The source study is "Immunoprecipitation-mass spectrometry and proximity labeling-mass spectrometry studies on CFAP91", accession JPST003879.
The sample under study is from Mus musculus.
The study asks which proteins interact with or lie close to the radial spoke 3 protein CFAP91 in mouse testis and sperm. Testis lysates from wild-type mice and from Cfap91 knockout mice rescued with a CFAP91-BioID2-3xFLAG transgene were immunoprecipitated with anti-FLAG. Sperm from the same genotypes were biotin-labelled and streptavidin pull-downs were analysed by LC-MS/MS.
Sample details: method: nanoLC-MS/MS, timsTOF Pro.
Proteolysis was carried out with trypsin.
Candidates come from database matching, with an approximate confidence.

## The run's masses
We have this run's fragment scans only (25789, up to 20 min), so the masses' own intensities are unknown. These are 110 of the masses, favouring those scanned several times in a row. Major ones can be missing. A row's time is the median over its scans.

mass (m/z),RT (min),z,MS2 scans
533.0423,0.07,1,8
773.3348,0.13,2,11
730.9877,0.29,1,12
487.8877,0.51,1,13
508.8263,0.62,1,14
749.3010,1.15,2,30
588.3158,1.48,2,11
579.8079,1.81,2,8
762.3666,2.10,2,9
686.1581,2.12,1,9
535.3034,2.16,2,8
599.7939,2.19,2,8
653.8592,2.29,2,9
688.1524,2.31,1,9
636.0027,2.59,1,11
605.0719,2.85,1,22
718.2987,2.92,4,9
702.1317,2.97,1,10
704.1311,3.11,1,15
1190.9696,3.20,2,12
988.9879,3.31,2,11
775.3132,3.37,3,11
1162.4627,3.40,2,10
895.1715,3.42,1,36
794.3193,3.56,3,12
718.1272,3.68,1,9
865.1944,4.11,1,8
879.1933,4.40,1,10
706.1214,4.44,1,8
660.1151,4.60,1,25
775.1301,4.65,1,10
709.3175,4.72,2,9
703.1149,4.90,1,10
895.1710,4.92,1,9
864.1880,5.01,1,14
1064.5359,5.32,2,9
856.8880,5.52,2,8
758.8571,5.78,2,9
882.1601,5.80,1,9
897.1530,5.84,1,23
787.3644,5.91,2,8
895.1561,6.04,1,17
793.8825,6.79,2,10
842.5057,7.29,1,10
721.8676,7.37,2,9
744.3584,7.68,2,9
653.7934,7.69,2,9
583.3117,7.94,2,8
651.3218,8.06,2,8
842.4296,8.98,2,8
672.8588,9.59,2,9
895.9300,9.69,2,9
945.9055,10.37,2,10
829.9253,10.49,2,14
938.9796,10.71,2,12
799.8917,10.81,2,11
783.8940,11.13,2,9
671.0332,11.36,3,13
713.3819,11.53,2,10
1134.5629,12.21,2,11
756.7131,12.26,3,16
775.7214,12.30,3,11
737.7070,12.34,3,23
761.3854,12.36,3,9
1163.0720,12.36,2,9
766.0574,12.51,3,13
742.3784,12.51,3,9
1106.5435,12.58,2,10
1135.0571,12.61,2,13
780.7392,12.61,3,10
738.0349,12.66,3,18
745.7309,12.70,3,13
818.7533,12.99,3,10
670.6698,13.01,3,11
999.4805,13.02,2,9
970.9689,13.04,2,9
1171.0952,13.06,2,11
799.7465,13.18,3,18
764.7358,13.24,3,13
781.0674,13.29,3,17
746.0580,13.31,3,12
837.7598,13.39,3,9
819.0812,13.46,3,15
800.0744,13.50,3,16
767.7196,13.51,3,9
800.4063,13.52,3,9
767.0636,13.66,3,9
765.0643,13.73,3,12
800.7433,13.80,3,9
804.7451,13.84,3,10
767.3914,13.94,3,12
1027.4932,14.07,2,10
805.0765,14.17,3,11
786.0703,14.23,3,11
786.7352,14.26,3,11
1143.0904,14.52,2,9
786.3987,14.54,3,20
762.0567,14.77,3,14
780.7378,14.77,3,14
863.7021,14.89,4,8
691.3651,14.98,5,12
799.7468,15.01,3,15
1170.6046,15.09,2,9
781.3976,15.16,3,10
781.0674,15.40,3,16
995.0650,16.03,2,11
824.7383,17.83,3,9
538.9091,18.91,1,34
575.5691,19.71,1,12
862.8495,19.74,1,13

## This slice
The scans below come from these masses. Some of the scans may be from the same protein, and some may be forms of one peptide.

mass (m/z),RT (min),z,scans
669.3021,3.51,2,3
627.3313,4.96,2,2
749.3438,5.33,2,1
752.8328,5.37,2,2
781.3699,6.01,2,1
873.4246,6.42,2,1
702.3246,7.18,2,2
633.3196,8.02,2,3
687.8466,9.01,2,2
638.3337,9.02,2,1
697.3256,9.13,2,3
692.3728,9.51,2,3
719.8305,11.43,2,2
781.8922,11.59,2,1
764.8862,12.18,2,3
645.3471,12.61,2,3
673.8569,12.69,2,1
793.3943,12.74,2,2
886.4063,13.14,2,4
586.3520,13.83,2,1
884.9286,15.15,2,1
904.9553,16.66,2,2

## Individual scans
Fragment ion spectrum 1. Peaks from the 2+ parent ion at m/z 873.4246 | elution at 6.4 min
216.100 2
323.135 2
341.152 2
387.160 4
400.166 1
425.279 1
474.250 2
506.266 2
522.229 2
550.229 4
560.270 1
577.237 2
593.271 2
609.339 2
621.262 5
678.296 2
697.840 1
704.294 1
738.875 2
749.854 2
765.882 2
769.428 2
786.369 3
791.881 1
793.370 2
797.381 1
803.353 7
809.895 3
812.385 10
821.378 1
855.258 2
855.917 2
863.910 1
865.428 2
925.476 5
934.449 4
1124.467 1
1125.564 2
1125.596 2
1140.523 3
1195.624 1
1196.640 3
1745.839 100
Putative peptide: [Carbamidomethyl]-ASGNYATVISHNPETK
Chance of being right: 0.70
Labelled peaks:
216.100 2 b2
323.135 2 ?
341.152 2 ?
387.160 4 b4
400.166 1 ?
425.279 1 ?
474.250 2 y4
506.266 2 ?
522.229 2 a5
550.229 4 b5
560.270 1 ?
577.237 2 ?
593.271 2 a6
609.339 2 ?
621.262 5 b6
678.296 2 ?
697.840 1 ?
704.294 1 b7-H2O
738.875 2 ?
749.854 2 b14 2+
765.882 2 y14 2+
769.428 2 ?
786.369 3 ?
791.881 1 ?
793.370 2 ?
797.381 1 ?
803.353 7 b8-H2O
809.895 3 ?
812.385 10 y7
821.378 1 b8
855.258 2 ?
855.917 2 ?
863.910 1 ?
865.428 2 ?
925.476 5 y8
934.449 4 b9
1124.467 1 ?
1125.564 2 ?
1125.596 2 y10
1140.523 3 b11-H2O
1195.624 1 ?
1196.640 3 y11
1745.839 100 precursor

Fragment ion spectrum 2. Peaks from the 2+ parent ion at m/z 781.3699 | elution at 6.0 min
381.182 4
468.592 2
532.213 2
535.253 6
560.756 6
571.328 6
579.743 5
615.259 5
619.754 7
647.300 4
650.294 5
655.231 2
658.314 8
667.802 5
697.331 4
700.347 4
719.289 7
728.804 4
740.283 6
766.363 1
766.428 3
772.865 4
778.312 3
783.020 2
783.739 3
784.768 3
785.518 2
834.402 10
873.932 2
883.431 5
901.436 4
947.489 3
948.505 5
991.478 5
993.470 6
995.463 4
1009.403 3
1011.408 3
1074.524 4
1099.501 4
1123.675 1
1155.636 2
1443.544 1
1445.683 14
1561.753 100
Putative peptide: DLEQELHQHQER
Chance of being right: 0.90
Labelled peaks:
381.182 4 ?
468.592 2 ?
532.213 2 ?
535.253 6 ?
560.756 6 ?
571.328 6 ?
579.743 5 ?
615.259 5 b5
619.754 7 ?
647.300 4 ?
650.294 5 ?
655.231 2 ?
658.314 8 y10-H2O 2+
667.802 5 ?
697.331 4 y5
700.347 4 ?
719.289 7 ?
728.804 4 ?
740.283 6 ?
766.363 1 ?
766.428 3 ?
772.865 4 precursor-NH3 2+
778.312 3 ?
783.020 2 ?
783.739 3 ?
784.768 3 ?
785.518 2 ?
834.402 10 y6
873.932 2 ?
883.431 5 ?
901.436 4 ?
947.489 3 y7
948.505 5 ?
991.478 5 ?
993.470 6 b8
995.463 4 ?
1009.403 3 ?
1011.408 3 ?
1074.524 4 ?
1099.501 4 ?
1123.675 1 ?
1155.636 2 ?
1443.544 1 ?
1445.683 14 ?
1561.753 100 precursor

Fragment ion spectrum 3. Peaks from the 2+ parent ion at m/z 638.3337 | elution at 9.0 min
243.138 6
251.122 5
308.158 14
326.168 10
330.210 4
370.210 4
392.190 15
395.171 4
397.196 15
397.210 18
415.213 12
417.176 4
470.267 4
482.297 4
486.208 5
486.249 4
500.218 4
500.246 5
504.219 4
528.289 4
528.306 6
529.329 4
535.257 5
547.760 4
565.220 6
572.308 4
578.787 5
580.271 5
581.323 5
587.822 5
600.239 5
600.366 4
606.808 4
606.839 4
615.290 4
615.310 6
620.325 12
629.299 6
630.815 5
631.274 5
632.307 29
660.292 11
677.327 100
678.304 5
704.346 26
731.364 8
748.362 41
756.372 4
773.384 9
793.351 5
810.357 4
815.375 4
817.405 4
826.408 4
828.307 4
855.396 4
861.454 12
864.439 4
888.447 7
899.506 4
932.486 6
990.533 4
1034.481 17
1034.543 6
Putative peptide: EITALAPSTMEI
Chance of being right: 0.90
Labelled peaks:
243.138 6 b2
251.122 5 ?
308.158 14 ?
326.168 10 b3-H2O
330.210 4 ?
370.210 4 ?
392.190 15 y3
395.171 4 ?
397.196 15 ?
397.210 18 b4-H2O
415.213 12 ?
417.176 4 ?
470.267 4 ?
482.297 4 ?
486.208 5 ?
486.249 4 ?
500.218 4 ?
500.246 5 ?
504.219 4 ?
528.289 4 ?
528.306 6 b5
529.329 4 ?
535.257 5 ?
547.760 4 ?
565.220 6 ?
572.308 4 ?
578.787 5 ?
580.271 5 y5
581.323 5 ?
587.822 5 ?
600.239 5 ?
600.366 4 ?
606.808 4 ?
606.839 4 ?
615.290 4 ?
615.310 6 ?
620.325 12 ?
629.299 6 ?
630.815 5 ?
631.274 5 ?
632.307 29 ?
660.292 11 ?
677.327 100 y6
678.304 5 ?
704.346 26 ?
731.364 8 ?
748.362 41 y7
756.372 4 ?
773.384 9 ?
793.351 5 ?
810.357 4 ?
815.375 4 ?
817.405 4 ?
826.408 4 ?
828.307 4 ?
855.396 4 ?
861.454 12 y8
864.439 4 ?
888.447 7 ?
899.506 4 ?
932.486 6 y9
990.533 4 ?
1034.481 17 ?
1034.543 6 ?

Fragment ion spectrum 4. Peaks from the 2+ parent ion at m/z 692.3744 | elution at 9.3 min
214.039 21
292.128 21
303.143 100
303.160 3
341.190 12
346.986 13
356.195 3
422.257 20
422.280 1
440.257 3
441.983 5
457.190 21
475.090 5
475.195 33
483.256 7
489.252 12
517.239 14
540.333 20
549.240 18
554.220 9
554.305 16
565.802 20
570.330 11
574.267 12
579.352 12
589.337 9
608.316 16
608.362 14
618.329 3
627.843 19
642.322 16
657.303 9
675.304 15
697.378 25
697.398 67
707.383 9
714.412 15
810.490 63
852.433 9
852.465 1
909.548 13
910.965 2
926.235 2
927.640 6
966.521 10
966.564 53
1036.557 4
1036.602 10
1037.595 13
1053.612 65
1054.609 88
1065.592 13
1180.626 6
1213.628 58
Putative peptide: [Carbamidomethyl]-LC[Carbamidomethyl]SGVLGTVVHGK
Chance of being right: 0.90
Labelled peaks:
214.039 21 ?
292.128 21 ?
303.143 100 a2
303.160 3 ?
341.190 12 y3
346.986 13 ?
356.195 3 ?
422.257 20 ?
422.280 1 ?
440.257 3 y4
441.983 5 ?
457.190 21 b4-H2O
475.090 5 ?
475.195 33 b4
483.256 7 ?
489.252 12 ?
517.239 14 ?
540.333 20 ?
549.240 18 ?
554.220 9 ?
554.305 16 ?
565.802 20 ?
570.330 11 ?
574.267 12 b5
579.352 12 ?
589.337 9 ?
608.316 16 ?
608.362 14 ?
618.329 3 ?
627.843 19 ?
642.322 16 ?
657.303 9 ?
675.304 15 ?
697.378 25 ?
697.398 67 y7
707.383 9 ?
714.412 15 ?
810.490 63 y8
852.433 9 ?
852.465 1 ?
909.548 13 y9
910.965 2 ?
926.235 2 ?
927.640 6 ?
966.521 10 ?
966.564 53 y10
1036.557 4 ?
1036.602 10 ?
1037.595 13 ?
1053.612 65 y11
1054.609 88 ?
1065.592 13 ?
1180.626 6 b11
1213.628 58 y12

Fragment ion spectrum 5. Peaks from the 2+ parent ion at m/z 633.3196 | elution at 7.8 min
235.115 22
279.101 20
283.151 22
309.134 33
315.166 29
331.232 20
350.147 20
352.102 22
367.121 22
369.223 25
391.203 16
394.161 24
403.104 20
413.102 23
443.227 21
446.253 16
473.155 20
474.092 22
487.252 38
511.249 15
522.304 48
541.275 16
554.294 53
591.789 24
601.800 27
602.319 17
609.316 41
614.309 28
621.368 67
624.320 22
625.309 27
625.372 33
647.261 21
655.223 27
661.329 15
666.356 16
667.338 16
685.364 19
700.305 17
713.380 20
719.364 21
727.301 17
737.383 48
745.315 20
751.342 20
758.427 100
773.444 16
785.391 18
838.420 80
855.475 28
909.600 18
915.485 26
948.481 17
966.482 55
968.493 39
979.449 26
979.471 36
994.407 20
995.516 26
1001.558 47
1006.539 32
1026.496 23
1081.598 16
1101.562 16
Putative peptide: unknown

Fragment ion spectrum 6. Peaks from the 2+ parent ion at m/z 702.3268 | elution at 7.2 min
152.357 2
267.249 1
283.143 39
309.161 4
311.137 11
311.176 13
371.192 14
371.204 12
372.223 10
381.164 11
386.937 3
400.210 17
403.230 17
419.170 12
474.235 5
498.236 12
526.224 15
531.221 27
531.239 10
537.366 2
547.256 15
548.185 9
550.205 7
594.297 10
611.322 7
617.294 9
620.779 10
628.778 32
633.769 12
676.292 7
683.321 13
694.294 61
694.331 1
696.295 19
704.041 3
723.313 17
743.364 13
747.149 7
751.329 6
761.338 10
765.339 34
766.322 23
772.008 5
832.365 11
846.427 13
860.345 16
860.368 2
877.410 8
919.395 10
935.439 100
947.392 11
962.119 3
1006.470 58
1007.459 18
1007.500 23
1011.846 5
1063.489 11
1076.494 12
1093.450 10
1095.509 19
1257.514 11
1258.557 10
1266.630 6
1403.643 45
Putative peptide: FYSAGLAYC[Carbamidomethyl]HSK
Chance of being right: 0.99
Labelled peaks:
152.357 2 ?
267.249 1 ?
283.143 39 a2
309.161 4 ?
311.137 11 b2
311.176 13 ?
371.192 14 ?
371.204 12 y3
372.223 10 ?
381.164 11 ?
386.937 3 ?
400.210 17 ?
403.230 17 ?
419.170 12 ?
474.235 5 ?
498.236 12 ?
526.224 15 b5
531.221 27 ?
531.239 10 y4
537.366 2 ?
547.256 15 y10 2+
548.185 9 int. YC[Carbamidomethyl]HS
550.205 7 ?
594.297 10 ?
611.322 7 ?
617.294 9 ?
620.779 10 ?
628.778 32 y11 2+
633.769 12 ?
676.292 7 y5-H2O
683.321 13 ?
694.294 61 y5
694.331 1 ?
696.295 19 ?
704.041 3 ?
723.313 17 ?
743.364 13 ?
747.149 7 ?
751.329 6 ?
761.338 10 ?
765.339 34 y6
766.322 23 ?
772.008 5 ?
832.365 11 ?
846.427 13 ?
860.345 16 ?
860.368 2 ?
877.410 8 ?
919.395 10 ?
935.439 100 y8
947.392 11 ?
962.119 3 ?
1006.470 58 y9
1007.459 18 ?
1007.500 23 ?
1011.846 5 ?
1063.489 11 ?
1076.494 12 y10-NH3
1093.450 10 ?
1095.509 19 ?
1257.514 11 b11
1258.557 10 ?
1266.630 6 ?
1403.643 45 ?

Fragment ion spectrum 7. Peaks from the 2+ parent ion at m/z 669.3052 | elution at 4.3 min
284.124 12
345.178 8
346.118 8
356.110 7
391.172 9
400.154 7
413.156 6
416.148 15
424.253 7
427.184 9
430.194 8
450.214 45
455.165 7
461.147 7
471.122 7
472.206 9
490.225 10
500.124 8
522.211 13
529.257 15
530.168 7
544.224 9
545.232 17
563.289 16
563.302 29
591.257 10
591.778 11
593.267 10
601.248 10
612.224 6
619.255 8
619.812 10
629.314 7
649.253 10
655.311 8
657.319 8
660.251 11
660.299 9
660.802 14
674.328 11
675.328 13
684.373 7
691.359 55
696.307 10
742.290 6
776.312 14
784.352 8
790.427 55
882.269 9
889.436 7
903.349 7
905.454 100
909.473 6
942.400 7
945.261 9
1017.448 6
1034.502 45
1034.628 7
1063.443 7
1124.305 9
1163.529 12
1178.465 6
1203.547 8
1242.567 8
Putative peptide: SSEEDVQLSESK
Chance of being right: 0.99
Labelled peaks:
284.124 12 ?
345.178 8 y3-H2O
346.118 8 ?
356.110 7 ?
391.172 9 ?
400.154 7 ?
413.156 6 ?
416.148 15 ?
424.253 7 ?
427.184 9 ?
430.194 8 ?
450.214 45 y4
455.165 7 ?
461.147 7 int. SEED
471.122 7 ?
472.206 9 ?
490.225 10 ?
500.124 8 ?
522.211 13 ?
529.257 15 ?
530.168 7 b5-H2O
544.224 9 ?
545.232 17 ?
563.289 16 ?
563.302 29 y5
591.257 10 ?
591.778 11 ?
593.267 10 ?
601.248 10 ?
612.224 6 ?
619.255 8 ?
619.812 10 ?
629.314 7 ?
649.253 10 ?
655.311 8 ?
657.319 8 ?
660.251 11 ?
660.299 9 precursor-H2O 2+
660.802 14 precursor-H2O 2+ isotope
674.328 11 y6-NH3
675.328 13 ?
684.373 7 ?
691.359 55 y6
696.307 10 ?
742.290 6 ?
776.312 14 ?
784.352 8 ?
790.427 55 y7
882.269 9 ?
889.436 7 ?
903.349 7 ?
905.454 100 y8
909.473 6 ?
942.400 7 ?
945.261 9 ?
1017.448 6 ?
1034.502 45 y9
1034.628 7 ?
1063.443 7 ?
1124.305 9 ?
1163.529 12 y10
1178.465 6 ?
1203.547 8 ?
1242.567 8 ?

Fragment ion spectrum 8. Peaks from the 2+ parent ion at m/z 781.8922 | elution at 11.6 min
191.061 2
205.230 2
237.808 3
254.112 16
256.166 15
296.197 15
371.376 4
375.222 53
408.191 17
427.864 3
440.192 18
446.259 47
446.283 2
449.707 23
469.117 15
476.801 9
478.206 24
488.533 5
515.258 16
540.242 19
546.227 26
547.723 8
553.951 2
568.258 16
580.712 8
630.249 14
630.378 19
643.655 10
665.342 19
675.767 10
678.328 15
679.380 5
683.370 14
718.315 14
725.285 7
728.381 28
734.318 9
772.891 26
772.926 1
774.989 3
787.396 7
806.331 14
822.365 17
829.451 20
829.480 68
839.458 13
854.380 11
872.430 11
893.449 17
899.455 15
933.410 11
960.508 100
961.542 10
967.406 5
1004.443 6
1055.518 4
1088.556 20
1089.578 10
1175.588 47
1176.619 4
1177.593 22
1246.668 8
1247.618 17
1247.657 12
Putative peptide: [Carbamidomethyl]-GTTASQMAQALALDK
Chance of being right: 0.60
Labelled peaks:
191.061 2 ?
205.230 2 ?
237.808 3 ?
254.112 16 ?
256.166 15 int. ALA
296.197 15 ?
371.376 4 ?
375.222 53 y3
408.191 17 ?
427.864 3 ?
440.192 18 ?
446.259 47 y4
446.283 2 ?
449.707 23 ?
469.117 15 ?
476.801 9 ?
478.206 24 ?
488.533 5 ?
515.258 16 ?
540.242 19 ?
546.227 26 ?
547.723 8 ?
553.951 2 ?
568.258 16 ?
580.712 8 ?
630.249 14 ?
630.378 19 y6
643.655 10 ?
665.342 19 y13-H2O 2+
675.767 10 ?
678.328 15 ?
679.380 5 ?
683.370 14 ?
718.315 14 ?
725.285 7 ?
728.381 28 ?
734.318 9 b7
772.891 26 precursor-H2O 2+
772.926 1 ?
774.989 3 ?
787.396 7 ?
806.331 14 ?
822.365 17 ?
829.451 20 ?
829.480 68 y8
839.458 13 ?
854.380 11 ?
872.430 11 ?
893.449 17 ?
899.455 15 ?
933.410 11 b9
960.508 100 y9
961.542 10 ?
967.406 5 ?
1004.443 6 b10
1055.518 4 ?
1088.556 20 y10
1089.578 10 ?
1175.588 47 y11
1176.619 4 ?
1177.593 22 ?
1246.668 8 y12
1247.618 17 ?
1247.657 12 ?

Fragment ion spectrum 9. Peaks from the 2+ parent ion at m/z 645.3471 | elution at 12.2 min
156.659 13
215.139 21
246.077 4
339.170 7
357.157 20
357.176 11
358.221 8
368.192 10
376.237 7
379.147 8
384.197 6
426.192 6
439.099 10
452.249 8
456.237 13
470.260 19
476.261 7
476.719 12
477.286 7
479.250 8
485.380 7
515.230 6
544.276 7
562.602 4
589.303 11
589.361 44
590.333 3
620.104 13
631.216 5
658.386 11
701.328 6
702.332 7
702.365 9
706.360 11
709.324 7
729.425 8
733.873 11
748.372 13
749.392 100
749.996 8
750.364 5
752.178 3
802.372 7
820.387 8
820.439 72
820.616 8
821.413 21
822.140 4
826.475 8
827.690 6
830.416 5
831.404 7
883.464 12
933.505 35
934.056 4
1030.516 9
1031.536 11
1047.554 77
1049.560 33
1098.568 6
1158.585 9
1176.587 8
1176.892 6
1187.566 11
Putative peptide: IENLAC[Carbamidomethyl]ITSLR
Chance of being right: 0.99
Labelled peaks:
156.659 13 ?
215.139 21 a2
246.077 4 ?
339.170 7 b3-H2O
357.157 20 ?
357.176 11 b3
358.221 8 ?
368.192 10 ?
376.237 7 ?
379.147 8 ?
384.197 6 ?
426.192 6 ?
439.099 10 ?
452.249 8 b4-H2O
456.237 13 ?
470.260 19 b4
476.261 7 ?
476.719 12 ?
477.286 7 ?
479.250 8 ?
485.380 7 ?
515.230 6 ?
544.276 7 ?
562.602 4 ?
589.303 11 ?
589.361 44 y5
590.333 3 ?
620.104 13 ?
631.216 5 ?
658.386 11 ?
701.328 6 b6
702.332 7 ?
702.365 9 ?
706.360 11 ?
709.324 7 ?
729.425 8 ?
733.873 11 ?
748.372 13 ?
749.392 100 y6
749.996 8 ?
750.364 5 ?
752.178 3 ?
802.372 7 ?
820.387 8 ?
820.439 72 y7
820.616 8 ?
821.413 21 ?
822.140 4 ?
826.475 8 ?
827.690 6 ?
830.416 5 ?
831.404 7 ?
883.464 12 ?
933.505 35 y8
934.056 4 ?
1030.516 9 y9-NH3
1031.536 11 ?
1047.554 77 y9
1049.560 33 ?
1098.568 6 b10-NH3
1158.585 9 y10-H2O
1176.587 8 y10
1176.892 6 ?
1187.566 11 ?

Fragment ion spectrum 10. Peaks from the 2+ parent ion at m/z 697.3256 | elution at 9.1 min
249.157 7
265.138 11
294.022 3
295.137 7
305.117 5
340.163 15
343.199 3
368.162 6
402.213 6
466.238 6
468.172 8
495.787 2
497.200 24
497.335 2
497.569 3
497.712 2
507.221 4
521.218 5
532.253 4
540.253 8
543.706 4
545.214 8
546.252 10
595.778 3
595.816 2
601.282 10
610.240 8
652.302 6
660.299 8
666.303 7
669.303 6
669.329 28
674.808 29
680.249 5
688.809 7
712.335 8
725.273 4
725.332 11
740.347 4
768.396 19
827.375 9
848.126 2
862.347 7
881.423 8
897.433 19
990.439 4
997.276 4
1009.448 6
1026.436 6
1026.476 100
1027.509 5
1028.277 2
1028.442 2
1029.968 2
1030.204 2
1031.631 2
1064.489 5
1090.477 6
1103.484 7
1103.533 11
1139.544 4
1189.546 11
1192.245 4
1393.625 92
Putative peptide: [Carbamidomethyl]-FYEEVHDLER
Chance of being right: 0.70
Labelled peaks:
249.157 7 ?
265.138 11 ?
294.022 3 ?
295.137 7 ?
305.117 5 ?
340.163 15 a2
343.199 3 ?
368.162 6 b2
402.213 6 ?
466.238 6 ?
468.172 8 ?
495.787 2 ?
497.200 24 b3
497.335 2 ?
497.569 3 ?
497.712 2 ?
507.221 4 ?
521.218 5 int. YEEV
532.253 4 ?
540.253 8 ?
543.706 4 ?
545.214 8 ?
546.252 10 ?
595.778 3 ?
595.816 2 ?
601.282 10 ?
610.240 8 ?
652.302 6 y5-NH3
660.299 8 ?
666.303 7 ?
669.303 6 ?
669.329 28 y5
674.808 29 ?
680.249 5 ?
688.809 7 precursor-NH3 2+
712.335 8 ?
725.273 4 ?
725.332 11 ?
740.347 4 ?
768.396 19 y6
827.375 9 ?
848.126 2 ?
862.347 7 ?
881.423 8 ?
897.433 19 y7
990.439 4 ?
997.276 4 ?
1009.448 6 y8-NH3
1026.436 6 ?
1026.476 100 y8
1027.509 5 ?
1028.277 2 ?
1028.442 2 ?
1029.968 2 ?
1030.204 2 ?
1031.631 2 ?
1064.489 5 ?
1090.477 6 b8
1103.484 7 ?
1103.533 11 ?
1139.544 4 ?
1189.546 11 y9
1192.245 4 ?
1393.625 92 precursor

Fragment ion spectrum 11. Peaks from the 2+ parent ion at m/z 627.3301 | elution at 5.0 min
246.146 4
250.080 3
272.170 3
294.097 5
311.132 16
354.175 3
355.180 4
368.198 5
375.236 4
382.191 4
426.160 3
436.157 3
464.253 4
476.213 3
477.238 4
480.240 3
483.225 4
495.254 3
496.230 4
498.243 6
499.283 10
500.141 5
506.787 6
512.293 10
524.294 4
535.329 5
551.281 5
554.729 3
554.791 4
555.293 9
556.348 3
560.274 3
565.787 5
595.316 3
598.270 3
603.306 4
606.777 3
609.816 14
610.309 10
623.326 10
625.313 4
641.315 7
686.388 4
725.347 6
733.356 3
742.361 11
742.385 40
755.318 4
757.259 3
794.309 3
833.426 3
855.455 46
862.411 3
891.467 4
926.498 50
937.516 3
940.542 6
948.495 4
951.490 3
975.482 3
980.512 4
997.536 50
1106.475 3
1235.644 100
Putative peptide: QQAALTEHLSR
Chance of being right: 0.99
Labelled peaks:
246.146 4 ?
250.080 3 ?
272.170 3 ?
294.097 5 ?
311.132 16 b3-NH3
354.175 3 ?
355.180 4 ?
368.198 5 ?
375.236 4 y3
382.191 4 ?
426.160 3 ?
436.157 3 ?
464.253 4 ?
476.213 3 ?
477.238 4 ?
480.240 3 ?
483.225 4 ?
495.254 3 b5-NH3
496.230 4 ?
498.243 6 ?
499.283 10 y9 2+
500.141 5 ?
506.787 6 ?
512.293 10 b5
524.294 4 ?
535.329 5 ?
551.281 5 ?
554.729 3 ?
554.791 4 y10-NH3 2+
555.293 9 ?
556.348 3 ?
560.274 3 ?
565.787 5 ?
595.316 3 b6-H2O
598.270 3 ?
603.306 4 ?
606.777 3 ?
609.816 14 ?
610.309 10 ?
623.326 10 y5-H2O
625.313 4 ?
641.315 7 ?
686.388 4 ?
725.347 6 b7-NH3
733.356 3 ?
742.361 11 ?
742.385 40 b7
755.318 4 ?
757.259 3 ?
794.309 3 ?
833.426 3 ?
855.455 46 y7
862.411 3 b8-NH3
891.467 4 ?
926.498 50 y8
937.516 3 ?
940.542 6 ?
948.495 4 ?
951.490 3 ?
975.482 3 b9-NH3
980.512 4 y9-NH3
997.536 50 y9
1106.475 3 ?
1235.644 100 ?

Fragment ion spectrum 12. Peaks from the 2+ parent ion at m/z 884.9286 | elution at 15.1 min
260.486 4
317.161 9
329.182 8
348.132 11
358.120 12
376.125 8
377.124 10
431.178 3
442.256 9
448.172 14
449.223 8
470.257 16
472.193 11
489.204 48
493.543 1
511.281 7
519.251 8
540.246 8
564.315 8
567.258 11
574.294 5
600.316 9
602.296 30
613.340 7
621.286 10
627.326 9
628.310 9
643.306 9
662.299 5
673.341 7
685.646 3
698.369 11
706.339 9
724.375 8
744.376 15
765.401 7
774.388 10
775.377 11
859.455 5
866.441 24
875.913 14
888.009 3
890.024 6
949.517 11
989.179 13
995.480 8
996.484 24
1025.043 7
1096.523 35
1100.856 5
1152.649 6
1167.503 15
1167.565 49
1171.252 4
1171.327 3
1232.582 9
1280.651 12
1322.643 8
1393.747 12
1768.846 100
Putative peptide: C[Carbamidomethyl]SQLLATETFVAWDK
Chance of being right: 0.99
Labelled peaks:
260.486 4 ?
317.161 9 ?
329.182 8 int. SQL
348.132 11 a3
358.120 12 b3-H2O
376.125 8 b3
377.124 10 ?
431.178 3 ?
442.256 9 ?
448.172 14 ?
449.223 8 ?
470.257 16 ?
472.193 11 b4-NH3
489.204 48 b4
493.543 1 ?
511.281 7 ?
519.251 8 y4
540.246 8 y9-NH3 2+
564.315 8 ?
567.258 11 ?
574.294 5 ?
600.316 9 y5-H2O
602.296 30 b5
613.340 7 ?
621.286 10 ?
627.326 9 ?
628.310 9 ?
643.306 9 ?
662.299 5 ?
673.341 7 b6
685.646 3 ?
698.369 11 ?
706.339 9 ?
724.375 8 ?
744.376 15 ?
765.401 7 y6
774.388 10 b7
775.377 11 ?
859.455 5 ?
866.441 24 y7
875.913 14 precursor-H2O 2+
888.009 3 ?
890.024 6 ?
949.517 11 ?
989.179 13 ?
995.480 8 y8
996.484 24 ?
1025.043 7 ?
1096.523 35 y9
1100.856 5 ?
1152.649 6 ?
1167.503 15 ?
1167.565 49 y10
1171.252 4 ?
1171.327 3 ?
1232.582 9 b11-H2O
1280.651 12 y11
1322.643 8 ?
1393.747 12 y12
1768.846 100 precursor

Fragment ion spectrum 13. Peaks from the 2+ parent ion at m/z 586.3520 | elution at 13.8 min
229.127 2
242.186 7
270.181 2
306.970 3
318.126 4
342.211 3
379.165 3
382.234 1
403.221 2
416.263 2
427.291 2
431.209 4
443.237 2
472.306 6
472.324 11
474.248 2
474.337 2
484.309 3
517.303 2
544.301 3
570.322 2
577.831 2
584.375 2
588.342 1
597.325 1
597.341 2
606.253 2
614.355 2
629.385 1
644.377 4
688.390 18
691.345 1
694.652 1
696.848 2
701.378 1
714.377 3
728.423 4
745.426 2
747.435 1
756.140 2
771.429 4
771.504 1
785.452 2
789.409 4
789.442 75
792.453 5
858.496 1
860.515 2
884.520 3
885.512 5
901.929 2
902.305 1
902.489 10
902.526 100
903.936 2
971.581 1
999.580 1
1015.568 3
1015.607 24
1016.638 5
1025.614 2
Putative peptide: IGVLTD[Carbamidomethyl]IQKK
Chance of being right: 0.25
Not ruled out: IGVLTDIQK[Carbamidomethyl]K [0.10]
The fragments leave the site open.
Labelled peaks (top candidate):
229.127 2 ?
242.186 7 a3
270.181 2 b3
306.970 3 ?
318.126 4 ?
342.211 3 ?
379.165 3 ?
382.234 1 ?
403.221 2 ?
416.263 2 ?
427.291 2 ?
431.209 4 ?
443.237 2 ?
472.306 6 ?
472.324 11 ?
474.248 2 ?
474.337 2 ?
484.309 3 b5
517.303 2 ?
544.301 3 ?
570.322 2 ?
577.831 2 precursor-NH3 2+
584.375 2 ?
588.342 1 ?
597.325 1 ?
597.341 2 ?
606.253 2 ?
614.355 2 ?
629.385 1 ?
644.377 4 ?
688.390 18 y5
691.345 1 ?
694.652 1 ?
696.848 2 ?
701.378 1 ?
714.377 3 ?
728.423 4 ?
745.426 2 ?
747.435 1 ?
756.140 2 ?
771.429 4 y6-H2O
771.504 1 ?
785.452 2 ?
789.409 4 ?
789.442 75 y6
792.453 5 ?
858.496 1 ?
860.515 2 ?
884.520 3 y7-H2O
885.512 5 y7-NH3
901.929 2 ?
902.305 1 ?
902.489 10 ?
902.526 100 y7
903.936 2 ?
971.581 1 ?
999.580 1 ?
1015.568 3 ?
1015.607 24 ?
1016.638 5 ?
1025.614 2 b9

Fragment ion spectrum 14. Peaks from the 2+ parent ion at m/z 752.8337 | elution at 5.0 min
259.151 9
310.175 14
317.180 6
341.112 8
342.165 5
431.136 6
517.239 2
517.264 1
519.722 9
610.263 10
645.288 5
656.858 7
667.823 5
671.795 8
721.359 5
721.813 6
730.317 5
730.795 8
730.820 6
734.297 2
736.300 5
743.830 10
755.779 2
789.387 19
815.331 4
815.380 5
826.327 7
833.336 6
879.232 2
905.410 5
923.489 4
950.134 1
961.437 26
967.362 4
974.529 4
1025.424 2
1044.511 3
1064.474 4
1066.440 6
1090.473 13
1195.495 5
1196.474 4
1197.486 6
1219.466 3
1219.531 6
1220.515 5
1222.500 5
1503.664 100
Putative peptide: [Carbamidomethyl]-DIEEGDHNVEYK
Chance of being right: 0.60
Not ruled out: D[Carbamidomethyl]IEEGDHNVEYK [0.10]
The fragments leave the site open.
Labelled peaks (top candidate):
259.151 9 ?
310.175 14 y2
317.180 6 ?
341.112 8 ?
342.165 5 ?
431.136 6 ?
517.239 2 ?
517.264 1 ?
519.722 9 ?
610.263 10 y10 2+
645.288 5 ?
656.858 7 ?
667.823 5 ?
671.795 8 ?
721.359 5 ?
721.813 6 ?
730.317 5 ?
730.795 8 ?
730.820 6 ?
734.297 2 ?
736.300 5 ?
743.830 10 precursor-H2O 2+
755.779 2 ?
789.387 19 y6
815.331 4 ?
815.380 5 ?
826.327 7 ?
833.336 6 ?
879.232 2 ?
905.410 5 ?
923.489 4 ?
950.134 1 ?
961.437 26 y8
967.362 4 b8
974.529 4 ?
1025.424 2 ?
1044.511 3 ?
1064.474 4 ?
1066.440 6 b9
1090.473 13 y9
1195.495 5 b10
1196.474 4 ?
1197.486 6 ?
1219.466 3 ?
1219.531 6 y10
1220.515 5 ?
1222.500 5 ?
1503.664 100 ?

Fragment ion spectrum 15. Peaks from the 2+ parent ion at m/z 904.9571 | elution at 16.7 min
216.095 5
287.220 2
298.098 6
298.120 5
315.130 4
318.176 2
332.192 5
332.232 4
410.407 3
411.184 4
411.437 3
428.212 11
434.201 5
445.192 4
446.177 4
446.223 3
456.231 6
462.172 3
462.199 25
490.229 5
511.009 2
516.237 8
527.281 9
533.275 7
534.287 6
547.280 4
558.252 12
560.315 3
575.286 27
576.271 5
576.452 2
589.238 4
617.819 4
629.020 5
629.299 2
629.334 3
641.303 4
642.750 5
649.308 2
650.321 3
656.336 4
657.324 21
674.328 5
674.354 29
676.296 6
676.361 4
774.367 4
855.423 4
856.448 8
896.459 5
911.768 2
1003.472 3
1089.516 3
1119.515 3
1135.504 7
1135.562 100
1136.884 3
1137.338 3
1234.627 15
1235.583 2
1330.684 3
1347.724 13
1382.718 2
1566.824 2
Putative peptide: NEAFLVPEFLDTAQSK
Chance of being right: 0.90
Labelled peaks:
216.095 5 a2
287.220 2 ?
298.098 6 b3-NH3
298.120 5 ?
315.130 4 b3
318.176 2 ?
332.192 5 ?
332.232 4 ?
410.407 3 ?
411.184 4 ?
411.437 3 ?
428.212 11 ?
434.201 5 a4
445.192 4 ?
446.177 4 ?
446.223 3 ?
456.231 6 ?
462.172 3 ?
462.199 25 b4
490.229 5 ?
511.009 2 ?
516.237 8 ?
527.281 9 ?
533.275 7 ?
534.287 6 y5
547.280 4 ?
558.252 12 b5-NH3
560.315 3 ?
575.286 27 b5
576.271 5 ?
576.452 2 ?
589.238 4 ?
617.819 4 y11 2+
629.020 5 ?
629.299 2 ?
629.334 3 ?
641.303 4 ?
642.750 5 ?
649.308 2 y6
650.321 3 ?
656.336 4 b6-H2O
657.324 21 b6-NH3
674.328 5 ?
674.354 29 b6
676.296 6 ?
676.361 4 ?
774.367 4 ?
855.423 4 ?
856.448 8 ?
896.459 5 precursor-NH3 2+
911.768 2 ?
1003.472 3 ?
1089.516 3 ?
1119.515 3 ?
1135.504 7 ?
1135.562 100 y10
1136.884 3 ?
1137.338 3 ?
1234.627 15 y11
1235.583 2 ?
1330.684 3 y12-NH3
1347.724 13 y12
1382.718 2 ?
1566.824 2 ?

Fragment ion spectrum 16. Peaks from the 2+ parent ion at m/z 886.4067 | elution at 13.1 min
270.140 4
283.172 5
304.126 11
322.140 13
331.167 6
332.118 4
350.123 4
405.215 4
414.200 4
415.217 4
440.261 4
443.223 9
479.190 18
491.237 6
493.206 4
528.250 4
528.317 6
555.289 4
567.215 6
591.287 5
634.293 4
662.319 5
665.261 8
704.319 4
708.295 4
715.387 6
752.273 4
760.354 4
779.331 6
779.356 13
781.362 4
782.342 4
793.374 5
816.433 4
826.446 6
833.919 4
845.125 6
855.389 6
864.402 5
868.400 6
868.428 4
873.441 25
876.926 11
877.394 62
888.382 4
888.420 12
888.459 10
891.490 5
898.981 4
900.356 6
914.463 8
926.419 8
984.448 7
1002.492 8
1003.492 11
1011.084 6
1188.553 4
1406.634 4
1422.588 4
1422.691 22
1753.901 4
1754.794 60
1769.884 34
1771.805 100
Putative peptide: [Carbamidomethyl]-EYFSWEGTFQHVGK
Chance of being right: 0.40
Not ruled out: E[Carbamidomethyl]YFSWEGTFQHVGK [0.30]
The fragments leave the site open.
Labelled peaks (top candidate):
270.140 4 ?
283.172 5 ?
304.126 11 ?
322.140 13 a2
331.167 6 ?
332.118 4 b2-H2O
350.123 4 ?
405.215 4 ?
414.200 4 ?
415.217 4 ?
440.261 4 y4
443.223 9 ?
479.190 18 b3-H2O
491.237 6 ?
493.206 4 ?
528.250 4 ?
528.317 6 ?
555.289 4 ?
567.215 6 ?
591.287 5 ?
634.293 4 ?
662.319 5 ?
665.261 8 ?
704.319 4 ?
708.295 4 ?
715.387 6 y6
752.273 4 ?
760.354 4 ?
779.331 6 ?
779.356 13 ?
781.362 4 ?
782.342 4 ?
793.374 5 y13 2+
816.433 4 y7
826.446 6 ?
833.919 4 ?
845.125 6 ?
855.389 6 ?
864.402 5 ?
868.400 6 ?
868.428 4 ?
873.441 25 ?
876.926 11 ?
877.394 62 precursor-H2O 2+
888.382 4 ?
888.420 12 ?
888.459 10 ?
891.490 5 ?
898.981 4 ?
900.356 6 ?
914.463 8 ?
926.419 8 ?
984.448 7 ?
1002.492 8 y9
1003.492 11 ?
1011.084 6 ?
1188.553 4 ?
1406.634 4 ?
1422.588 4 ?
1422.691 22 y12
1753.901 4 ?
1754.794 60 ?
1769.884 34 ?
1771.805 100 precursor

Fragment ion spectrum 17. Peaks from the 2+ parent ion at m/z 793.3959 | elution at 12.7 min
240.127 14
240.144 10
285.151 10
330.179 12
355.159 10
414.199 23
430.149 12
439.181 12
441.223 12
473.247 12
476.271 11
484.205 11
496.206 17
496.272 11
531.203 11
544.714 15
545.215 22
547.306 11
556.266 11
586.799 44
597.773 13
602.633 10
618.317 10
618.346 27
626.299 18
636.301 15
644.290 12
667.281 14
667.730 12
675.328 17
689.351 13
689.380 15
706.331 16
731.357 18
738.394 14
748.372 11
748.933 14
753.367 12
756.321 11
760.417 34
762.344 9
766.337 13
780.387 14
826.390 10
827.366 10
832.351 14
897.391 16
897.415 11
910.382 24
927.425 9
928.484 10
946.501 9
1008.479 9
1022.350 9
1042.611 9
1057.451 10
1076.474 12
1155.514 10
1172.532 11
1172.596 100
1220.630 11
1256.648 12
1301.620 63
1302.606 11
Putative peptide: [Carbamidomethyl]-NLEPEWAAAATEVK
Chance of being right: 0.70
Labelled peaks:
240.127 14 ?
240.144 10 ?
285.151 10 b2
330.179 12 ?
355.159 10 ?
414.199 23 b3
430.149 12 ?
439.181 12 ?
441.223 12 ?
473.247 12 ?
476.271 11 y4
484.205 11 ?
496.206 17 ?
496.272 11 ?
531.203 11 ?
544.714 15 ?
545.215 22 ?
547.306 11 y5
556.266 11 ?
586.799 44 y11 2+
597.773 13 ?
602.633 10 ?
618.317 10 ?
618.346 27 y6
626.299 18 ?
636.301 15 ?
644.290 12 ?
667.281 14 ?
667.730 12 ?
675.328 17 ?
689.351 13 ?
689.380 15 y7
706.331 16 ?
731.357 18 ?
738.394 14 ?
748.372 11 ?
748.933 14 ?
753.367 12 ?
756.321 11 ?
760.417 34 y8
762.344 9 ?
766.337 13 ?
780.387 14 ?
826.390 10 ?
827.366 10 ?
832.351 14 ?
897.391 16 ?
897.415 11 b7
910.382 24 ?
927.425 9 ?
928.484 10 y9-H2O
946.501 9 y9
1008.479 9 ?
1022.350 9 ?
1042.611 9 ?
1057.451 10 ?
1076.474 12 ?
1155.514 10 ?
1172.532 11 ?
1172.596 100 y11
1220.630 11 ?
1256.648 12 ?
1301.620 63 y12
1302.606 11 ?

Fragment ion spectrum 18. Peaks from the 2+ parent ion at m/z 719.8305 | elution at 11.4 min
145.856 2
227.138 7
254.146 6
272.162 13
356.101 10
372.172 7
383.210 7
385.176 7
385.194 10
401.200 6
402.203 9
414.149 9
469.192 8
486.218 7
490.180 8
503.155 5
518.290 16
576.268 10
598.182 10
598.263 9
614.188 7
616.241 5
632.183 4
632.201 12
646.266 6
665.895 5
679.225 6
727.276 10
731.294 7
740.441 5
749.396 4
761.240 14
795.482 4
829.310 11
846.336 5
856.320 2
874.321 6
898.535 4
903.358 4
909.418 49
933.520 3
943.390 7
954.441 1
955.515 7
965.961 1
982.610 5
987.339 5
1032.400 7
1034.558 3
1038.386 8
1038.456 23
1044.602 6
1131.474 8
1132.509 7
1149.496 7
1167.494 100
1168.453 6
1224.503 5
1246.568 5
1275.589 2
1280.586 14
Putative peptide: [Carbamidomethyl]-TLEEDEEELFK
Chance of being right: 0.65
Labelled peaks:
145.856 2 ?
227.138 7 ?
254.146 6 b2-H2O
272.162 13 b2
356.101 10 ?
372.172 7 ?
383.210 7 ?
385.176 7 ?
385.194 10 ?
401.200 6 b3
402.203 9 ?
414.149 9 ?
469.192 8 ?
486.218 7 ?
490.180 8 ?
503.155 5 ?
518.290 16 y4-H2O
576.268 10 ?
598.182 10 ?
598.263 9 ?
614.188 7 ?
616.241 5 ?
632.183 4 ?
632.201 12 ?
646.266 6 ?
665.895 5 ?
679.225 6 ?
727.276 10 ?
731.294 7 ?
740.441 5 ?
749.396 4 ?
761.240 14 ?
795.482 4 ?
829.310 11 ?
846.336 5 ?
856.320 2 ?
874.321 6 ?
898.535 4 ?
903.358 4 b7
909.418 49 y7
933.520 3 ?
943.390 7 ?
954.441 1 ?
955.515 7 ?
965.961 1 ?
982.610 5 ?
987.339 5 ?
1032.400 7 b8
1034.558 3 ?
1038.386 8 ?
1038.456 23 y8
1044.602 6 ?
1131.474 8 ?
1132.509 7 ?
1149.496 7 y9-H2O
1167.494 100 y9
1168.453 6 ?
1224.503 5 ?
1246.568 5 ?
1275.589 2 ?
1280.586 14 y10

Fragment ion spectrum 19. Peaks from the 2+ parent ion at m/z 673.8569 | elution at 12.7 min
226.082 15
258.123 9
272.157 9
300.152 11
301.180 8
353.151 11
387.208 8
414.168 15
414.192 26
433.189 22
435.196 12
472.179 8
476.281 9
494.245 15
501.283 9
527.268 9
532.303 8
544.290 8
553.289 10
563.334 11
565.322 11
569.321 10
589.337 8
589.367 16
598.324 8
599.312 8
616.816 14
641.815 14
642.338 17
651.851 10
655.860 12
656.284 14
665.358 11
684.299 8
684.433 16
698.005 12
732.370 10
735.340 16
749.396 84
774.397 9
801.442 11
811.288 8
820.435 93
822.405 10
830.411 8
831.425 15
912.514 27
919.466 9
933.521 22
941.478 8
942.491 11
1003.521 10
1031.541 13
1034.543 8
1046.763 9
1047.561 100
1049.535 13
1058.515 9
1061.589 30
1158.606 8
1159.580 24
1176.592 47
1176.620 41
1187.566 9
Against scan 9, this peptide measures about 57.02 Da heavier. Recurring here: scan 9's y5, y6, y7, y8, y9 and y10. Shifted by that mass: scan 9's b3 to 414.192.
Putative peptide: [Carbamidomethyl]-IENLAC[Carbamidomethyl]ITSLR
Chance of being right: 0.85
Labelled peaks:
226.082 15 ?
258.123 9 ?
272.157 9 a2
300.152 11 b2
301.180 8 ?
353.151 11 ?
387.208 8 ?
414.168 15 ?
414.192 26 b3
433.189 22 ?
435.196 12 ?
472.179 8 ?
476.281 9 y4
494.245 15 ?
501.283 9 ?
527.268 9 ?
532.303 8 ?
544.290 8 ?
553.289 10 ?
563.334 11 ?
565.322 11 ?
569.321 10 ?
589.337 8 ?
589.367 16 y5
598.324 8 b5
599.312 8 ?
616.816 14 ?
641.815 14 ?
642.338 17 ?
651.851 10 ?
655.860 12 ?
656.284 14 ?
665.358 11 ?
684.299 8 ?
684.433 16 ?
698.005 12 ?
732.370 10 y6-NH3
735.340 16 ?
749.396 84 y6
774.397 9 ?
801.442 11 ?
811.288 8 ?
820.435 93 y7
822.405 10 ?
830.411 8 ?
831.425 15 ?
912.514 27 ?
919.466 9 ?
933.521 22 y8
941.478 8 ?
942.491 11 ?
1003.521 10 ?
1031.541 13 ?
1034.543 8 ?
1046.763 9 ?
1047.561 100 y9
1049.535 13 ?
1058.515 9 ?
1061.589 30 ?
1158.606 8 y10-H2O
1159.580 24 y10-NH3
1176.592 47 y10
1176.620 41 ?
1187.566 9 ?

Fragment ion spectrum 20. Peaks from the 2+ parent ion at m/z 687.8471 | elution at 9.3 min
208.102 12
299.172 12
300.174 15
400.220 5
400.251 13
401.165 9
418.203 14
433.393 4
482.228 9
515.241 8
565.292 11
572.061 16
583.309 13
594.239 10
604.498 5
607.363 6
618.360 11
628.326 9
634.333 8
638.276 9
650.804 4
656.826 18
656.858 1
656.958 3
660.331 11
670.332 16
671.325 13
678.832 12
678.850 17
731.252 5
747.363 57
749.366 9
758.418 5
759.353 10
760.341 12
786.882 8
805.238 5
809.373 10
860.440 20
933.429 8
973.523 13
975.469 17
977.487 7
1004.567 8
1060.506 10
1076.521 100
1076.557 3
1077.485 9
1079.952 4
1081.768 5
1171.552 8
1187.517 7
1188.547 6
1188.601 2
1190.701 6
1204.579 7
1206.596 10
Putative peptide: [Carbamidomethyl]-LQTDISELENR
Chance of being right: 0.85
Labelled peaks:
208.102 12 ?
299.172 12 b2
300.174 15 ?
400.220 5 b3
400.251 13 ?
401.165 9 ?
418.203 14 y3
433.393 4 ?
482.228 9 ?
515.241 8 b4
565.292 11 ?
572.061 16 ?
583.309 13 ?
594.239 10 ?
604.498 5 ?
607.363 6 ?
618.360 11 ?
628.326 9 b5
634.333 8 ?
638.276 9 ?
650.804 4 ?
656.826 18 ?
656.858 1 ?
656.958 3 ?
660.331 11 y5
670.332 16 ?
671.325 13 ?
678.832 12 ?
678.850 17 precursor-H2O 2+
731.252 5 ?
747.363 57 y6
749.366 9 ?
758.418 5 ?
759.353 10 ?
760.341 12 ?
786.882 8 ?
805.238 5 ?
809.373 10 ?
860.440 20 y7
933.429 8 ?
973.523 13 ?
975.469 17 y8
977.487 7 ?
1004.567 8 ?
1060.506 10 ?
1076.521 100 y9
1076.557 3 ?
1077.485 9 ?
1079.952 4 ?
1081.768 5 ?
1171.552 8 ?
1187.517 7 ?
1188.547 6 ?
1188.601 2 ?
1190.701 6 ?
1204.579 7 y10
1206.596 10 ?

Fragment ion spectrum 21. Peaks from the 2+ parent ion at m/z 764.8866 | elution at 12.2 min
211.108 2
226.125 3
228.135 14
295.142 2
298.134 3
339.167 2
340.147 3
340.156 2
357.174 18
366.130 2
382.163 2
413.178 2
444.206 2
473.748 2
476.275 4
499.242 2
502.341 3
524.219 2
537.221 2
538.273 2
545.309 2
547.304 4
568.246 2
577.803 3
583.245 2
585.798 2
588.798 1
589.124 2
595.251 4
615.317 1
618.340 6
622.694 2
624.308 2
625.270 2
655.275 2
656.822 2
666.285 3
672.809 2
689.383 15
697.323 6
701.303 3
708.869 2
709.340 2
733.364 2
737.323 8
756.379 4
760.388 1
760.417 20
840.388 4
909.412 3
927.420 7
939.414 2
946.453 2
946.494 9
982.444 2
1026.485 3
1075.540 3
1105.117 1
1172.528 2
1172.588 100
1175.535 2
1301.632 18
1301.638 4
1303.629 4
Putative peptide: NLEPEWAAAATEVK
Chance of being right: 0.99
Labelled peaks:
211.108 2 b2-NH3
226.125 3 ?
228.135 14 b2
295.142 2 ?
298.134 3 ?
339.167 2 b3-H2O
340.147 3 b3-NH3
340.156 2 ?
357.174 18 b3
366.130 2 ?
382.163 2 ?
413.178 2 int. PEW
444.206 2 ?
473.748 2 y9 2+
476.275 4 y4
499.242 2 ?
502.341 3 ?
524.219 2 ?
537.221 2 ?
538.273 2 y10 2+
545.309 2 ?
547.304 4 y5
568.246 2 ?
577.803 3 y11-H2O 2+
583.245 2 ?
585.798 2 ?
588.798 1 ?
589.124 2 ?
595.251 4 ?
615.317 1 ?
618.340 6 y6
622.694 2 ?
624.308 2 ?
625.270 2 ?
655.275 2 ?
656.822 2 ?
666.285 3 ?
672.809 2 ?
689.383 15 y7
697.323 6 ?
701.303 3 ?
708.869 2 ?
709.340 2 ?
733.364 2 ?
737.323 8 ?
756.379 4 precursor-NH3 2+
760.388 1 ?
760.417 20 y8
840.388 4 b7
909.412 3 ?
927.420 7 ?
939.414 2 ?
946.453 2 ?
946.494 9 y9
982.444 2 b9
1026.485 3 ?
1075.540 3 y10
1105.117 1 ?
1172.528 2 ?
1172.588 100 y11
1175.535 2 ?
1301.632 18 ?
1301.638 4 y12
1303.629 4 ?

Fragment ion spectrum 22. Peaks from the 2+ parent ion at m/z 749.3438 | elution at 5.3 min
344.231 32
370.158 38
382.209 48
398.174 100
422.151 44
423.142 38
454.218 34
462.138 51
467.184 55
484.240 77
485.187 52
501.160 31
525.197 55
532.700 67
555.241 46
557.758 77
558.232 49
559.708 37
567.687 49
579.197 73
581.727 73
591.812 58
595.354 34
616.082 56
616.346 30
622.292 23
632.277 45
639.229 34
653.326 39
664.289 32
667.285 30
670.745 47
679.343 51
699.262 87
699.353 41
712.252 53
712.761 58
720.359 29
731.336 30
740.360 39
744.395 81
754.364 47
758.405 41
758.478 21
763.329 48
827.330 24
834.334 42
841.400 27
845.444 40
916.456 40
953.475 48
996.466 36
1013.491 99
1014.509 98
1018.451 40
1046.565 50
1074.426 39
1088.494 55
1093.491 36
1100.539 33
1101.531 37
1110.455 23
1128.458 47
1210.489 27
Putative peptide: DPNASPGDAGEQAIR
Chance of being right: 0.90
Labelled peaks:
344.231 32 ?
370.158 38 ?
382.209 48 ?
398.174 100 b4
422.151 44 ?
423.142 38 ?
454.218 34 ?
462.138 51 ?
467.184 55 b5-H2O
484.240 77 ?
485.187 52 ?
501.160 31 ?
525.197 55 ?
532.700 67 ?
555.241 46 ?
557.758 77 ?
558.232 49 ?
559.708 37 ?
567.687 49 ?
579.197 73 ?
581.727 73 ?
591.812 58 ?
595.354 34 ?
616.082 56 ?
616.346 30 y5
622.292 23 ?
632.277 45 ?
639.229 34 ?
653.326 39 ?
664.289 32 ?
667.285 30 ?
670.745 47 ?
679.343 51 ?
699.262 87 ?
699.353 41 ?
712.252 53 ?
712.761 58 ?
720.359 29 ?
731.336 30 ?
740.360 39 precursor-H2O 2+
744.395 81 y7
754.364 47 ?
758.405 41 ?
758.478 21 ?
763.329 48 ?
827.330 24 ?
834.334 42 ?
841.400 27 y8-H2O
845.444 40 ?
916.456 40 y9
953.475 48 ?
996.466 36 y10-NH3
1013.491 99 y10
1014.509 98 ?
1018.451 40 ?
1046.565 50 ?
1074.426 39 ?
1088.494 55 ?
1093.491 36 ?
1100.539 33 y11
1101.531 37 ?
1110.455 23 ?
1128.458 47 ?
1210.489 27 b13

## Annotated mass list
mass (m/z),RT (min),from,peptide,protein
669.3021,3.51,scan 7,SSEEDVQLSESK,Txndc2
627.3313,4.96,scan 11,QQAALTEHLSR,Lrrc46
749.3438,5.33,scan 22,DPNASPGDAGEQAIR,Vcl
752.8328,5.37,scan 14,[Carbamidomethyl]-DIEEGDHNVEYK (uncertain),"Fhl4, if the peptide is right"
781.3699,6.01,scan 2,DLEQELHQHQER,Lrrc46
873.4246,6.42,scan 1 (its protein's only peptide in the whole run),[Carbamidomethyl]-ASGNYATVISHNPETK (uncertain),"Rpl8, if the peptide is right (rests on one peptide)"
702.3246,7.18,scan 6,FYSAGLAYC[Carbamidomethyl]HSK,Rdh11
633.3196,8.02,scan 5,no label,-
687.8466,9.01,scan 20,[Carbamidomethyl]-LQTDISELENR,Lztfl1
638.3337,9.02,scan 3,EITALAPSTMEI,a variant or close relative of Actg1
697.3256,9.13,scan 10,[Carbamidomethyl]-FYEEVHDLER (uncertain),"Nap1l4 (or a close relative), if the peptide is right"
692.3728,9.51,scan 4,[Carbamidomethyl]-LC[Carbamidomethyl]SGVLGTVVHGK,Mtch2
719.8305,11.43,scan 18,[Carbamidomethyl]-TLEEDEEELFK (uncertain),"Ranbp1, if the peptide is right"
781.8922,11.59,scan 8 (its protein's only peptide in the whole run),[Carbamidomethyl]-GTTASQMAQALALDK (uncertain),"Serpinb6, if the peptide is right (rests on one peptide)"
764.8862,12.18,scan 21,NLEPEWAAAATEVK,Pdia6
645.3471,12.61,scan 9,IENLAC[Carbamidomethyl]ITSLR,Lrrc46
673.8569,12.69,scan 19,[Carbamidomethyl]-IENLAC[Carbamidomethyl]ITSLR,Lrrc46
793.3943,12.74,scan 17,[Carbamidomethyl]-NLEPEWAAAATEVK (uncertain),"Pdia6, if the peptide is right"
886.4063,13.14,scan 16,[Carbamidomethyl]-EYFSWEGTFQHVGK (only a guess),"Eef1g, if the peptide is right"
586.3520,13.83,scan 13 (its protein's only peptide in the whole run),IGVLTD[Carbamidomethyl]IQKK (only a guess),"Kif2b, if the peptide is right (rests on one peptide)"
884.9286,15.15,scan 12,C[Carbamidomethyl]SQLLATETFVAWDK,Fhl4
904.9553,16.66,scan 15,NEAFLVPEFLDTAQSK,Txndc2

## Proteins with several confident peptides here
- Scans 2, 9, 11 and 19: 3 peptides of Leucine-rich repeat-containing protein 46 (Lrrc46, Q9DAP0). These scans cover residues 85-95, 208-219 and 221-231 of its 323 residues.
- Scans 7 and 15: 2 peptides of Thioredoxin domain-containing protein 2 (Txndc2, Q6P902). These scans cover residues 25-40 and 385-396 of its 515 residues.